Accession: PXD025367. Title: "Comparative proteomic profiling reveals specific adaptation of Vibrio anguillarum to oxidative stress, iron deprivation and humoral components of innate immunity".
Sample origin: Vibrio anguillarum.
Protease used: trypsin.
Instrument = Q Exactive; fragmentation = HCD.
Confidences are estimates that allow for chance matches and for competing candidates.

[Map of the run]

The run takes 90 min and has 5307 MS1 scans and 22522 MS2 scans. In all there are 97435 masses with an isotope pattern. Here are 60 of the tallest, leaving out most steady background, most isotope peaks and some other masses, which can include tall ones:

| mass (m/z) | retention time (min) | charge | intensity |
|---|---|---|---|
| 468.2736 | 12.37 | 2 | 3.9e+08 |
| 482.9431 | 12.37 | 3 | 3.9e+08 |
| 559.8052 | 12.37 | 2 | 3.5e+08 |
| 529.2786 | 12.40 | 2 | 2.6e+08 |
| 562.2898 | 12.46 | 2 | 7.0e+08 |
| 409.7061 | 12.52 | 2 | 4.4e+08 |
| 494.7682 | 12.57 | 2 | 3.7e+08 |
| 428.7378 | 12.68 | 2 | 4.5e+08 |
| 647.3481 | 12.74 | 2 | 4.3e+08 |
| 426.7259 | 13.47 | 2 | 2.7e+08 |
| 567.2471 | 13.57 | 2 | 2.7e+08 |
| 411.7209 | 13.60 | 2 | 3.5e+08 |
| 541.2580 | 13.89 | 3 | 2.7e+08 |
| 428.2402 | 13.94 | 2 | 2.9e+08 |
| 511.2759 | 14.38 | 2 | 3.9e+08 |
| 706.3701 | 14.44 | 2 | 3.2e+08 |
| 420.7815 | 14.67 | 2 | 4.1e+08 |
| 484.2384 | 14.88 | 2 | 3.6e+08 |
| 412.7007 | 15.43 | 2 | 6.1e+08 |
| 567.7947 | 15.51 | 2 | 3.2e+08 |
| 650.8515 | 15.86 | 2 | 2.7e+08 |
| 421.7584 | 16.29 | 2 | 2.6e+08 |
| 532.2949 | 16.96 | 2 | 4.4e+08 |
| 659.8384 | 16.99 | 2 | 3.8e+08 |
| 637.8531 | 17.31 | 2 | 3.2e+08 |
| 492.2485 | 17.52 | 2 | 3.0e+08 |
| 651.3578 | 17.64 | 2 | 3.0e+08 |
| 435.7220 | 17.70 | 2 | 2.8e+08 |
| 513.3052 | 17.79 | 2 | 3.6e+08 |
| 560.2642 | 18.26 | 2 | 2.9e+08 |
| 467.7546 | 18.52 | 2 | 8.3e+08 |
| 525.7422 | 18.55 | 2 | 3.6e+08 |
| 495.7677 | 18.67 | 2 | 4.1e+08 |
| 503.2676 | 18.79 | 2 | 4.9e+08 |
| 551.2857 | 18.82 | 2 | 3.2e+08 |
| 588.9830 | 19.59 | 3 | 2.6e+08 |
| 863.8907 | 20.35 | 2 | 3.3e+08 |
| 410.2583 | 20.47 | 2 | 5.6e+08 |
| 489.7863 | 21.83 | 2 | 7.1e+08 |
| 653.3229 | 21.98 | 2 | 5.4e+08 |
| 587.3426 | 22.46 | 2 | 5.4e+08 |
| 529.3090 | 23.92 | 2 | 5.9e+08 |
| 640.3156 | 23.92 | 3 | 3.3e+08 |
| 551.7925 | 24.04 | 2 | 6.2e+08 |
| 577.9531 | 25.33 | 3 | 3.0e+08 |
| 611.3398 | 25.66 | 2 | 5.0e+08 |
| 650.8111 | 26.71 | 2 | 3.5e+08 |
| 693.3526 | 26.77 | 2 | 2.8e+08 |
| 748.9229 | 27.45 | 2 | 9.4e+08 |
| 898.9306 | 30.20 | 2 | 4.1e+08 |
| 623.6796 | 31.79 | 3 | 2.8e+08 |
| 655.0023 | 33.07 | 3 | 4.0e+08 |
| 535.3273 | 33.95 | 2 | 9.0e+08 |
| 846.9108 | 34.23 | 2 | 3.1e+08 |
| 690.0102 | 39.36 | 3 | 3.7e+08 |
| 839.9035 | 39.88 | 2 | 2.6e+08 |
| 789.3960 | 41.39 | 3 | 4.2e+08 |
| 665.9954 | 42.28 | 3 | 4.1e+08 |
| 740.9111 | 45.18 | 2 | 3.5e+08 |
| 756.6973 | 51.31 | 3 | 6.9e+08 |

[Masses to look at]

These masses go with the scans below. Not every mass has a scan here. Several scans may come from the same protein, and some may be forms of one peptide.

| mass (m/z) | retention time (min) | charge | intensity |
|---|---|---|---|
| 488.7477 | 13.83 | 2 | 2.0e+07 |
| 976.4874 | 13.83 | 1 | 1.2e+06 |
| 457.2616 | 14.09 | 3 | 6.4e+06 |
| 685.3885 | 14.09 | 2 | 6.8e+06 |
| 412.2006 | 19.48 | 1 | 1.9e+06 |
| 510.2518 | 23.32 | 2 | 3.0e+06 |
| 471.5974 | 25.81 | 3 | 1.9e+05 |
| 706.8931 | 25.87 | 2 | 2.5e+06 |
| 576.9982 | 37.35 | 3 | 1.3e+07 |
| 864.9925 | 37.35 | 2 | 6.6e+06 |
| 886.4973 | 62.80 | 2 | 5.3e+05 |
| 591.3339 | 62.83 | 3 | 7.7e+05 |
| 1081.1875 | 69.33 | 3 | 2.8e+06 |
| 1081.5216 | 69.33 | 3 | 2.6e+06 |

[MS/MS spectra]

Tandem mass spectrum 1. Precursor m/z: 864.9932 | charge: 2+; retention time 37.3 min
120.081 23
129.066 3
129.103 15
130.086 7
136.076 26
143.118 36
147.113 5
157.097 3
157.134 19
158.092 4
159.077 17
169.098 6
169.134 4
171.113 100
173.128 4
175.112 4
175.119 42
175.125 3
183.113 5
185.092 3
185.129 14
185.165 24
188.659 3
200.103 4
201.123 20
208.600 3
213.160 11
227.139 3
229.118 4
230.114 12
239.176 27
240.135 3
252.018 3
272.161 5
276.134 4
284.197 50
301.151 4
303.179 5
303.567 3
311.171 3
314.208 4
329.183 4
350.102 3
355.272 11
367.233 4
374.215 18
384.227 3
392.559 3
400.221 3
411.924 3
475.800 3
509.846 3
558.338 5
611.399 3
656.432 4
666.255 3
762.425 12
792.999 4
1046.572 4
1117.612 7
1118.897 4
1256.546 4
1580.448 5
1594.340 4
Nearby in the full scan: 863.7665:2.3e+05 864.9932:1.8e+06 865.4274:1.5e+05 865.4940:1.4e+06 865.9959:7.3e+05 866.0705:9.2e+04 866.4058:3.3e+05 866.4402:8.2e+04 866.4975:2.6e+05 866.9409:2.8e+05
Rank 1: VALVTGAANGIGFAIAQR [almost certain, 99%]
Protein: Oxidoreductase short-chain dehydrogenase/reductase (EAY07_06550, E9NWK4)
Explained peaks:
m/z 120.081: imm F
m/z 129.066: int(GA)
m/z 143.118: a2
m/z 157.134: int(AL-CO)
m/z 158.092: y1-NH3
m/z 159.077: int(TG)
m/z 171.113: b2
m/z 173.128: int(VT-CO)
m/z 175.119: y1
m/z 183.113: int(VT-H2O)
m/z 185.129: int(AL)
m/z 185.165: int(LV-CO)
m/z 200.103: int(AQ)
m/z 201.123: int(VT)
m/z 213.160: int(LV)
m/z 230.114: int(TGA)
m/z 276.134: int(GFA)
m/z 284.197: b3
m/z 301.151: int(TGAA)
m/z 303.179: y2
m/z 314.208: int(LVT)
m/z 329.183: int(VTGA)
m/z 374.215: y3
m/z 384.227: int(AIAQ)
m/z 558.338: y5
m/z 762.425: y7
m/z 1046.572: y10
m/z 1117.612: y11

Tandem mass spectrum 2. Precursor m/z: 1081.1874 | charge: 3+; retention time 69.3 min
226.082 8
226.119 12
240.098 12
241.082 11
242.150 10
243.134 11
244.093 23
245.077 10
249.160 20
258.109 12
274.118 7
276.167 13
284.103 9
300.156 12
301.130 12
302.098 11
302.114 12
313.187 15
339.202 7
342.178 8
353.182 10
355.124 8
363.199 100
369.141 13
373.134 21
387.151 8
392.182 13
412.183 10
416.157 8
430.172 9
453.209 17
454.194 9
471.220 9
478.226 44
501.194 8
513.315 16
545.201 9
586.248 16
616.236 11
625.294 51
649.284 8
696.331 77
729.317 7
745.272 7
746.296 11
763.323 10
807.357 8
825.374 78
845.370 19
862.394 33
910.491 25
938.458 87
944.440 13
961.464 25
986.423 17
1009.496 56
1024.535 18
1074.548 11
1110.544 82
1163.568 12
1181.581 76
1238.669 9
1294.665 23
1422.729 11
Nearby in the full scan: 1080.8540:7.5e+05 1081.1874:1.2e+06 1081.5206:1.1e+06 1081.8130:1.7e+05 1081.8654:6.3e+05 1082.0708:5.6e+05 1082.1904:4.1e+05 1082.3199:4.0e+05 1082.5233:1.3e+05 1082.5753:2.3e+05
Rank 1: LYDEGANVVLADWNEEQLATAIEAFDSTR with an M+1 precursor [highly likely, 95%]
Protein: Oxidoreductase short-chain dehydrogenase/reductase (EAY07_06550, E9NWK4)
Explained peaks:
m/z 226.082: int(NE-H2O)
m/z 240.098: int(EQ-H2O)
m/z 242.150: int(QL)
m/z 243.134: int(IE)
m/z 244.093: int(NE)
m/z 245.077: int(DE)
m/z 249.160: a2
m/z 258.109: int(EQ)
m/z 274.118: int(DW-CO)
m/z 276.167: y2
m/z 300.156: int(LAD)
m/z 301.130: int(WN)
m/z 302.098: int(DEG)
m/z 302.114: int(DW)
m/z 313.187: int(NVV)
m/z 342.178: int(GANV)
m/z 355.124: int(NEE-H2O)
m/z 363.199: y3
m/z 369.141: int(EEQ-H2O)
m/z 373.134: int(NEE)
m/z 387.151: int(EEQ)
m/z 392.182: b3
m/z 416.157: int(DWN)
m/z 430.172: int(WNE)
m/z 478.226: y4
m/z 501.194: int(NEEQ)
m/z 545.201: int(DWNE)
m/z 625.294: y5
m/z 649.284: b6
m/z 696.331: y6
m/z 746.296: b7-NH3
m/z 763.323: b7
m/z 807.357: y7-H2O
m/z 825.374: y7
m/z 845.370: b8-NH3
m/z 862.394: b8
m/z 938.458: y8
m/z 944.440: b9-NH3
m/z 961.464: b9
m/z 1009.496: y9
m/z 1074.548: b10
m/z 1110.544: y10
m/z 1163.568: y11-H2O
m/z 1181.581: y11
m/z 1294.665: y12
m/z 1422.729: y13

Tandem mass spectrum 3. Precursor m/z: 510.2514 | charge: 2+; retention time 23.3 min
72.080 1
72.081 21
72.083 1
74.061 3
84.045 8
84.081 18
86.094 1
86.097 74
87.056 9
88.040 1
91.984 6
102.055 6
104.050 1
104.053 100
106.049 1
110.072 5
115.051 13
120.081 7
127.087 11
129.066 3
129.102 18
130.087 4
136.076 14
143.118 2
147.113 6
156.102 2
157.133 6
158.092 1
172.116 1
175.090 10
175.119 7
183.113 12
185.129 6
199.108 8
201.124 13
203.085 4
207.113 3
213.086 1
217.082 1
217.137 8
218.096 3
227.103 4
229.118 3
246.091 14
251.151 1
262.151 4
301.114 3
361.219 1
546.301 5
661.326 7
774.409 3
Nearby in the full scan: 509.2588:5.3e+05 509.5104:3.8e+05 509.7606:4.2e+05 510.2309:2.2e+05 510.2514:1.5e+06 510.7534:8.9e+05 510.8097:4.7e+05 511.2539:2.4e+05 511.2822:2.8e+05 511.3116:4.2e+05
Rank 1: (+43.01)-AMIDNAVSR [more likely than not, 75%]
Protein: Oxidoreductase short-chain dehydrogenase/reductase (EAY07_06550, E9NWK4), if the peptide is right
Explained peaks:
m/z 72.081: imm V
m/z 86.097: imm L/I
m/z 87.056: a1
m/z 88.040: imm D
m/z 104.053: imm M
m/z 115.051: b1
m/z 158.092: y1-NH3
m/z 175.119: y1
m/z 201.124: int(ID-CO)
m/z 218.096: a2
m/z 229.118: int(ID)
m/z 246.091: b2
m/z 262.151: y2
m/z 301.114: int(DNA)
m/z 361.219: y3
m/z 546.301: y5
m/z 661.326: y6
m/z 774.409: y7

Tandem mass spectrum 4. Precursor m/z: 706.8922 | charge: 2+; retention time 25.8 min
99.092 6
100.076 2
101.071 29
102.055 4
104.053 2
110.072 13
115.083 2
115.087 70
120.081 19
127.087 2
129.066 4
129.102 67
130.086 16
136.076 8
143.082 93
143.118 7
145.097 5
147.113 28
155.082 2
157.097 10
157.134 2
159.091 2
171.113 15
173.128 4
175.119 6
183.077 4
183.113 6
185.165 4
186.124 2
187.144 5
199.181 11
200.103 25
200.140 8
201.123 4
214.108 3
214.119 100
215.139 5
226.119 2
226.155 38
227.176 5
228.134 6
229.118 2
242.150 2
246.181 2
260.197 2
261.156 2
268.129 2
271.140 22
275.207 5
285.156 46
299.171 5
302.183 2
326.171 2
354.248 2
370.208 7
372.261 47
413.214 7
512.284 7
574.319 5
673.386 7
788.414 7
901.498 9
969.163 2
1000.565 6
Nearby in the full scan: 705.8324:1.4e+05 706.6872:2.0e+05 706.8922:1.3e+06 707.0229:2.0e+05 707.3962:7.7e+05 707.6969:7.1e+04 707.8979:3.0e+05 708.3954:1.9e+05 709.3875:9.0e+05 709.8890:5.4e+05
Rank 1: (+43.01)-VAAQVIDVSDPKK [highly likely, 90%]
Protein: Oxidoreductase short-chain dehydrogenase/reductase (EAY07_06550, E9NWK4)
Explained peaks:
m/z 101.071: imm Q
m/z 115.087: a1
m/z 129.102: y1-H2O
m/z 130.086: y1-NH3
m/z 143.082: b1
m/z 147.113: y1
m/z 186.124: a2
m/z 200.103: int(AQ)
m/z 200.140: int(QV-CO)
m/z 201.123: int(ID-CO)
m/z 214.119: b2
m/z 226.155: int(PK)
m/z 228.134: int(QV)
m/z 229.118: int(ID)
m/z 271.140: int(AAQ)
m/z 275.207: y2
m/z 285.156: b3
m/z 299.171: int(AQV)
m/z 354.248: y3-H2O
m/z 370.208: int(AAQV)
m/z 372.261: y3
m/z 413.214: b4
m/z 512.284: b5
m/z 574.319: y5
m/z 673.386: y6
m/z 788.414: y7
m/z 901.498: y8
m/z 1000.565: y9

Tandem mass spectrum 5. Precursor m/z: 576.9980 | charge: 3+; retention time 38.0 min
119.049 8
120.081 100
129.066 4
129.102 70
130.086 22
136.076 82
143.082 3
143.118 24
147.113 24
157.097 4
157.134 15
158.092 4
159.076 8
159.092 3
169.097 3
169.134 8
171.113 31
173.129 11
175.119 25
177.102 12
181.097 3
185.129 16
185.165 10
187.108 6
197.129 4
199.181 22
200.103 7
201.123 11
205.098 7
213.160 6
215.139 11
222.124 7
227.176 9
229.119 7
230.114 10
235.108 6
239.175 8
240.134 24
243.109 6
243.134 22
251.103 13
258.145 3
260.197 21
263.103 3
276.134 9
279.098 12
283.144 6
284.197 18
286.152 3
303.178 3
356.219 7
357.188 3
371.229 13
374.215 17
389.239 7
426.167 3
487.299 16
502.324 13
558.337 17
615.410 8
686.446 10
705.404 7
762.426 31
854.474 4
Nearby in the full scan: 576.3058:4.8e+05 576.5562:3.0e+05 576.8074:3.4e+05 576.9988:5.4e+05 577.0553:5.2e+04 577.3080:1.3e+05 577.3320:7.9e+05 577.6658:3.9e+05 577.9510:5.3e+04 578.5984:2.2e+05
The same neutral mass as scan 1, in a different charge state. Recurring here: scan 1's b2, b3, y1, y2, y3, y5 and y7.
Rank 1: VALVTGAANGIGFAIAQR [almost certain, 99%]
Protein: Oxidoreductase short-chain dehydrogenase/reductase (EAY07_06550, E9NWK4)
Explained peaks:
m/z 120.081: imm F
m/z 143.118: a2
m/z 158.092: y1-NH3
m/z 171.113: b2
m/z 175.119: y1
m/z 200.103: int(GAA)
m/z 230.114: int(TGA)
m/z 240.134: int(VTG-H2O)
m/z 243.109: int(ANG)
m/z 258.145: int(VTG)
m/z 276.134: int(GFA)
m/z 284.197: b3
m/z 286.152: y2-NH3
m/z 303.178: y2
m/z 357.188: y3-NH3
m/z 371.229: int(LVTG)
m/z 374.215: y3
m/z 487.299: y4
m/z 558.337: y5
m/z 705.404: y6
m/z 762.426: y7
m/z 854.474: b10

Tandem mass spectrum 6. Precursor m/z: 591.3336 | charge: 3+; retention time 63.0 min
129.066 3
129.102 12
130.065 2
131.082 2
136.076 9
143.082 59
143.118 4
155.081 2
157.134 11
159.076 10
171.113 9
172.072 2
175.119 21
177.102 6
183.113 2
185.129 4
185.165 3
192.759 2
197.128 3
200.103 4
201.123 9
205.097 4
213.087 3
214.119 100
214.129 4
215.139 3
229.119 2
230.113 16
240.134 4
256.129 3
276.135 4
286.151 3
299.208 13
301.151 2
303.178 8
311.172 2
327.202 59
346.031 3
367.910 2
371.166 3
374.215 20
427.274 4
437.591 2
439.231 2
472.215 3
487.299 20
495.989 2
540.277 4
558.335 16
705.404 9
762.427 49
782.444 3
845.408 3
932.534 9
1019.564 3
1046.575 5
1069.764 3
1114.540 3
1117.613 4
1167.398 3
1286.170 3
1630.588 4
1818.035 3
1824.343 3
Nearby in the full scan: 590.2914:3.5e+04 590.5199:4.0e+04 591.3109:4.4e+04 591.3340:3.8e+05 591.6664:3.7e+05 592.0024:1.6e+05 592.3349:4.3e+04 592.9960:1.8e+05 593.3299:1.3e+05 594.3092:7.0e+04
Against scan 5, this peptide measures about 43.01 Da heavier. Recurring here: scan 5's y1, y2, y3, y4, y5, y6 and y7. Shifted by that mass: scan 5's b2 to 214.119, b3 to 327.202.
Rank 1: (+43.01)-VALVTGAANGIGFAIAQR [highly likely, 90%]
Protein: Oxidoreductase short-chain dehydrogenase/reductase (EAY07_06550, E9NWK4)
Explained peaks:
m/z 129.066: int(GA)
m/z 131.082: int(TG-CO)
m/z 143.082: b1
m/z 143.118: int(GI-CO)
m/z 157.134: int(AL-CO)
m/z 159.076: int(TG)
m/z 171.113: int(GI)
m/z 172.072: int(NG)
m/z 175.119: y1
m/z 177.102: int(GF-CO)
m/z 183.113: int(VT-H2O)
m/z 185.129: int(AL)
m/z 200.103: int(AQ)
m/z 201.123: int(VT)
m/z 205.097: int(GF)
m/z 214.119: b2
m/z 230.113: int(TGA)
m/z 276.135: int(GFA)
m/z 286.151: y2-NH3
m/z 299.208: a3
m/z 301.151: int(TGAA)
m/z 303.178: y2
m/z 327.202: b3
m/z 374.215: y3
m/z 487.299: y4
m/z 558.335: y5
m/z 705.404: y6
m/z 762.427: y7
m/z 932.534: y9
m/z 1046.575: y10
m/z 1117.613: y11

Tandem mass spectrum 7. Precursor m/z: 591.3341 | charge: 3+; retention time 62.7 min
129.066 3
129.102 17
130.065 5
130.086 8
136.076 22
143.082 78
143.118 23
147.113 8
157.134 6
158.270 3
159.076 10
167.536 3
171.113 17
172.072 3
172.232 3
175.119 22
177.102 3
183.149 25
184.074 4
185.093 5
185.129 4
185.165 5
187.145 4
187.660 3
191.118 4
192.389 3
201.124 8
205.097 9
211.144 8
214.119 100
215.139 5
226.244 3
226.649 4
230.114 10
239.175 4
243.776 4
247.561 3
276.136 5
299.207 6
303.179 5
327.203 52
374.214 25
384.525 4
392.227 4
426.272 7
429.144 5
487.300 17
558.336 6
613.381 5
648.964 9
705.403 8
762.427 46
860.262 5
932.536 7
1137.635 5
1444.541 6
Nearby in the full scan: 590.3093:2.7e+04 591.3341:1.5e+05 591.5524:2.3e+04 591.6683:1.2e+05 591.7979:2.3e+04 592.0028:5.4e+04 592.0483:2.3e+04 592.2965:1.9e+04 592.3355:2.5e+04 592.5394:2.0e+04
Same precursor as scan 6 and at about the same time. Recurring here: scan 6's y1, y2, y3, y4, y5, y6, y7 and y9.
Rank 1: (+43.01)-VALVTGAANGIGFAIAQR [highly likely, 90%]
Protein: Oxidoreductase short-chain dehydrogenase/reductase (EAY07_06550, E9NWK4)
Explained peaks:
m/z 129.066: int(GA)
m/z 143.082: b1
m/z 143.118: int(GI-CO)
m/z 157.134: int(AL-CO)
m/z 159.076: int(TG)
m/z 171.113: int(GI)
m/z 172.072: int(NG)
m/z 175.119: y1
m/z 177.102: int(GF-CO)
m/z 185.129: int(AL)
m/z 201.124: int(VT)
m/z 205.097: int(GF)
m/z 214.119: b2
m/z 230.114: int(TGA)
m/z 276.136: int(GFA)
m/z 299.207: a3
m/z 303.179: y2
m/z 327.203: b3
m/z 374.214: y3
m/z 426.272: b4
m/z 487.300: y4
m/z 558.336: y5
m/z 705.403: y6
m/z 762.427: y7
m/z 932.536: y9

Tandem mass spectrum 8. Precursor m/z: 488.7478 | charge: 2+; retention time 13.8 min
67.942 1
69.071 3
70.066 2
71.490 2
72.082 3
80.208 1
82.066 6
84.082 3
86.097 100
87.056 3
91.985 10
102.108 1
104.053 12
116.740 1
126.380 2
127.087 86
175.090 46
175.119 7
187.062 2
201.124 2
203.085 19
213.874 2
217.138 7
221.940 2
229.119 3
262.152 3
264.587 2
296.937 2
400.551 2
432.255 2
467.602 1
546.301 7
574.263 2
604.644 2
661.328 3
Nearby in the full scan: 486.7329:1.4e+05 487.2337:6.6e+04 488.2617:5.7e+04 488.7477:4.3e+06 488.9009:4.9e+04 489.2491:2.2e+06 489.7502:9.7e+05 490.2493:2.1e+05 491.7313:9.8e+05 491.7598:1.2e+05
Rank 1: AMIDNAVSR [almost certain, 99%]
Protein: Oxidoreductase short-chain dehydrogenase/reductase (EAY07_06550, E9NWK4)
Explained peaks:
m/z 72.082: imm V
m/z 86.097: imm L/I
m/z 87.056: imm N
m/z 104.053: imm M
m/z 175.090: a2
m/z 175.119: y1
m/z 201.124: int(ID-CO)
m/z 203.085: b2
m/z 229.119: int(ID)
m/z 262.152: y2
m/z 432.255: y4
m/z 546.301: y5
m/z 661.328: y6

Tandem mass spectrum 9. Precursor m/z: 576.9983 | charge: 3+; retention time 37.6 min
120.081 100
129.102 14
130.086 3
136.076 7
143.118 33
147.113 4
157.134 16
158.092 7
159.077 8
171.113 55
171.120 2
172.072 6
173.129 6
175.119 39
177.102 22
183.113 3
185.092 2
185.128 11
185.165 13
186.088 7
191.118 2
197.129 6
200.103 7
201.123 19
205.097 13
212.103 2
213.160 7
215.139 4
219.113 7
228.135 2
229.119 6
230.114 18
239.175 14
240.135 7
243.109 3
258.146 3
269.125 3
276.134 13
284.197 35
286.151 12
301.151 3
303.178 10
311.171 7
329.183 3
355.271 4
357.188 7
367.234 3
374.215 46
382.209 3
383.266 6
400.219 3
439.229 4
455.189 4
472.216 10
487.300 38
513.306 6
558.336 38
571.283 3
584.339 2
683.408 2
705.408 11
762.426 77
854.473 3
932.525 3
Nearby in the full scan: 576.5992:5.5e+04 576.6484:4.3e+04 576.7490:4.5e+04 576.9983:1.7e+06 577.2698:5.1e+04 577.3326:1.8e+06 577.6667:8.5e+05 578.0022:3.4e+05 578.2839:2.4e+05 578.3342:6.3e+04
The same precursor as scan 5 and at about the same time. The peaks in common include that scan's b10, y1, y2, y3, y4, y5, y6 and y7.
Rank 1: VALVTGAANGIGFAIAQR [almost certain, 99%]
Protein: Oxidoreductase short-chain dehydrogenase/reductase (EAY07_06550, E9NWK4)
Explained peaks:
m/z 120.081: imm F
m/z 143.118: a2
m/z 157.134: int(AL-CO)
m/z 158.092: y1-NH3
m/z 159.077: int(TG)
m/z 171.113: b2
m/z 172.072: int(NG)
m/z 173.129: int(VT-CO)
m/z 175.119: y1
m/z 177.102: int(GF-CO)
m/z 183.113: int(VT-H2O)
m/z 185.128: int(AL)
m/z 185.165: int(LV-CO)
m/z 186.088: int(AN)
m/z 191.118: int(FA-CO)
m/z 200.103: int(AQ)
m/z 201.123: int(VT)
m/z 205.097: int(GF)
m/z 212.103: int(TGA-H2O)
m/z 213.160: int(LV)
m/z 219.113: int(FA)
m/z 228.135: int(GIG)
m/z 230.114: int(TGA)
m/z 240.135: int(VTG-H2O)
m/z 243.109: int(ANG)
m/z 258.146: int(VTG)
m/z 276.134: int(GFA)
m/z 284.197: b3
m/z 286.151: y2-NH3
m/z 301.151: int(TGAA)
m/z 303.178: y2
m/z 329.183: int(VTGA)
m/z 355.271: a4
m/z 357.188: y3-NH3
m/z 374.215: y3
m/z 383.266: b4
m/z 487.300: y4
m/z 558.336: y5
m/z 683.408: b8
m/z 705.408: y6
m/z 762.426: y7
m/z 854.473: b10
m/z 932.525: y9

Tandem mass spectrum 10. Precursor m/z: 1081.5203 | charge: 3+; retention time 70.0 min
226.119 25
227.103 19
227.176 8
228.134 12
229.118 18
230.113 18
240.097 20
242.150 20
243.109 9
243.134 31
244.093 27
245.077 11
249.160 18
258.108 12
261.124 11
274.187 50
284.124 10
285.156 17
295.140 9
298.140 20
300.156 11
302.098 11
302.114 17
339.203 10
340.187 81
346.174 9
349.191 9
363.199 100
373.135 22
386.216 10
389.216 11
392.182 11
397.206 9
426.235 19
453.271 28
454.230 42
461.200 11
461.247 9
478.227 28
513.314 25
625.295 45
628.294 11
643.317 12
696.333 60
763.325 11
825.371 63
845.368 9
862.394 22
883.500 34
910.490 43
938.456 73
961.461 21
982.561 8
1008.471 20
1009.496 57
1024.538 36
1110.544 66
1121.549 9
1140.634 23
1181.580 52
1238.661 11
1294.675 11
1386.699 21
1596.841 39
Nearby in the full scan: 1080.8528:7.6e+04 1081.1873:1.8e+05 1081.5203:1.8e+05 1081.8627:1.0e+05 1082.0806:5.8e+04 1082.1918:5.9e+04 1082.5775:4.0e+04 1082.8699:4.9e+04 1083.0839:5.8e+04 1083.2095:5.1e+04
Rank 1: LYDEGANVVLADWNEEQLATAIEAFDSTR with an M+2 precursor [highly likely, 90%]
Protein: Oxidoreductase short-chain dehydrogenase/reductase (EAY07_06550, E9NWK4)
Explained peaks:
m/z 230.113: int(EQ-CO)
m/z 240.097: int(EQ-H2O)
m/z 242.150: int(QL)
m/z 243.109: int(GAN)
m/z 243.134: int(IE)
m/z 244.093: int(NE)
m/z 245.077: int(DE)
m/z 249.160: a2
m/z 258.108: int(EQ)
m/z 285.156: int(ANV)
m/z 300.156: int(LAD)
m/z 302.098: int(DEG)
m/z 302.114: int(DW)
m/z 346.174: y3-NH3
m/z 363.199: y3
m/z 373.135: int(NEE)
m/z 392.182: b3
m/z 461.200: y4-NH3
m/z 478.227: y4
m/z 625.295: y5
m/z 696.333: y6
m/z 763.325: b7
m/z 825.371: y7
m/z 845.368: b8-NH3
m/z 862.394: b8
m/z 938.456: y8
m/z 961.461: b9
m/z 1009.496: y9
m/z 1110.544: y10
m/z 1181.580: y11
m/z 1294.675: y12

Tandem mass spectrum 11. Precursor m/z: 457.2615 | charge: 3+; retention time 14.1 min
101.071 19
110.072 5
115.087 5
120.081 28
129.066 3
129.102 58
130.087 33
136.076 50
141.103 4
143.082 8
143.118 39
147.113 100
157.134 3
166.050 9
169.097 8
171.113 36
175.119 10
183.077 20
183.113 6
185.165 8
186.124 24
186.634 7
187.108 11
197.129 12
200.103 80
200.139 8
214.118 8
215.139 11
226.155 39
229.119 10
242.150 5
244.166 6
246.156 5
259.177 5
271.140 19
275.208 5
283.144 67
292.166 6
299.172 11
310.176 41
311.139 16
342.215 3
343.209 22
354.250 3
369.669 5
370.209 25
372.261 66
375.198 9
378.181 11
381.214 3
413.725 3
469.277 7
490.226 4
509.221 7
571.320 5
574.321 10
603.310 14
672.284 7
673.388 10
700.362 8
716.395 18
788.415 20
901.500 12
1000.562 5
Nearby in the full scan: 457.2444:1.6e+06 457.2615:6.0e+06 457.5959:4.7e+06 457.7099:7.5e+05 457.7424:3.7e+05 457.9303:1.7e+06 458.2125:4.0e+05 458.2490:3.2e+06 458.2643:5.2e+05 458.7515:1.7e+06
Compared with scan 4, the neutral mass is about 43.01 Da lighter. Shared peaks include scan 4's y1, y2, y3, y5, y6, y7, y8 and y9. Moved by the same mass: that scan's b2 to 171.113, b3 to 242.150, b4 to 370.209, b5 to 469.277.
Rank 1: VAAQVIDVSDPKK [almost certain, 99%]
Protein: Oxidoreductase short-chain dehydrogenase/reductase (EAY07_06550, E9NWK4)
Explained peaks:
m/z 101.071: imm Q
m/z 129.102: y1-H2O
m/z 130.087: y1-NH3
m/z 143.118: a2
m/z 147.113: y1
m/z 171.113: b2
m/z 186.634: y3^2
m/z 242.150: b3
m/z 271.140: int(AAQ)
m/z 275.208: y2
m/z 299.172: int(AQV)
m/z 342.215: a4
m/z 354.250: y3-H2O
m/z 370.209: b4
m/z 372.261: y3
m/z 469.277: b5
m/z 574.321: y5
m/z 673.388: y6
m/z 788.415: y7
m/z 901.500: y8
m/z 1000.562: y9

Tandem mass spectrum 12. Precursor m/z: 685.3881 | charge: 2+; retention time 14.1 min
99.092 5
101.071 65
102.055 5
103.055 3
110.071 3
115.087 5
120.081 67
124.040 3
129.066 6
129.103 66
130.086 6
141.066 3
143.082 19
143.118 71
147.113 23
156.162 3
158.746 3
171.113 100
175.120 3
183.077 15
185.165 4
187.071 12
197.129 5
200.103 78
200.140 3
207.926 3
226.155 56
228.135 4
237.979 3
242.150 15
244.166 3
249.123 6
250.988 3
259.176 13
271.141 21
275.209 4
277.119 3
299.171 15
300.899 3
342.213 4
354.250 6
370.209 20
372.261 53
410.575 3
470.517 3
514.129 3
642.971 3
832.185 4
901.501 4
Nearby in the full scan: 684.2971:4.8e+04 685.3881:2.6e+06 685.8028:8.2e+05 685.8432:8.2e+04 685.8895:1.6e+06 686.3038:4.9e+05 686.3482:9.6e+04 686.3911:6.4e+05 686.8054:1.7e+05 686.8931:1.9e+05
The same neutral mass as scan 11, in a different charge state and at about the same time. Shared peaks include that scan's b2, b3, b4, y1, y2, y3 and y8.
Rank 1: VAAQVIDVSDPKK [almost certain, 99%]
Protein: Oxidoreductase short-chain dehydrogenase/reductase (EAY07_06550, E9NWK4)
Explained peaks:
m/z 101.071: imm Q
m/z 129.103: y1-H2O
m/z 130.086: y1-NH3
m/z 143.118: a2
m/z 147.113: y1
m/z 171.113: b2
m/z 242.150: b3
m/z 271.141: int(AAQ)
m/z 275.209: y2
m/z 299.171: int(AQV)
m/z 342.213: a4
m/z 354.250: y3-H2O
m/z 370.209: b4
m/z 372.261: y3
m/z 901.501: y8

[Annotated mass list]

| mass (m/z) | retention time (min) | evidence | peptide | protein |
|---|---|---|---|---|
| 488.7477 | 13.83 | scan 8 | AMIDNAVSR | Oxidoreductase short-chain dehydrogenase/reductase (E9NWK4) |
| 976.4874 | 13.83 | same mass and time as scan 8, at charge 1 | AMIDNAVSR | Oxidoreductase short-chain dehydrogenase/reductase (E9NWK4) |
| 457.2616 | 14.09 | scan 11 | VAAQVIDVSDPKK | Oxidoreductase short-chain dehydrogenase/reductase (E9NWK4) |
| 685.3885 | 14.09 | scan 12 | VAAQVIDVSDPKK | Oxidoreductase short-chain dehydrogenase/reductase (E9NWK4) |
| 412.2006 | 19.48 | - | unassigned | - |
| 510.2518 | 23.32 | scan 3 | (+43.01)-AMIDNAVSR (uncertain) | Oxidoreductase short-chain dehydrogenase/reductase (E9NWK4), if the peptide is right |
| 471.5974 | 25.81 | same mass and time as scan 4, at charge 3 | (+43.01)-VAAQVIDVSDPKK | Oxidoreductase short-chain dehydrogenase/reductase (E9NWK4) |
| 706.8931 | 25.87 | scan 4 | (+43.01)-VAAQVIDVSDPKK | Oxidoreductase short-chain dehydrogenase/reductase (E9NWK4) |
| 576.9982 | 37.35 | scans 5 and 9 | VALVTGAANGIGFAIAQR | Oxidoreductase short-chain dehydrogenase/reductase (E9NWK4) |
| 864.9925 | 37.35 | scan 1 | VALVTGAANGIGFAIAQR | Oxidoreductase short-chain dehydrogenase/reductase (E9NWK4) |
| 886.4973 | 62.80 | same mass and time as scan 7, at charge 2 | (+43.01)-VALVTGAANGIGFAIAQR | Oxidoreductase short-chain dehydrogenase/reductase (E9NWK4) |
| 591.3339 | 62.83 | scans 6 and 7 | (+43.01)-VALVTGAANGIGFAIAQR | Oxidoreductase short-chain dehydrogenase/reductase (E9NWK4) |
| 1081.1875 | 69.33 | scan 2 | LYDEGANVVLADWNEEQLATAIEAFDSTR with an M+1 precursor | Oxidoreductase short-chain dehydrogenase/reductase (E9NWK4) |
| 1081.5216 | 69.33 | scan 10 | LYDEGANVVLADWNEEQLATAIEAFDSTR with an M+2 precursor | Oxidoreductase short-chain dehydrogenase/reductase (E9NWK4) |

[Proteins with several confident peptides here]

- Scans 1, 2, 4, 5, 6, 7, 8, 9, 10, 11 and 12: 4 peptides of Oxidoreductase short-chain dehydrogenase/reductase (EAY07_06550, E9NWK4). These scans cover residues 8-67 and 70-78 of its 252 residues. Scan 3 may belong here too.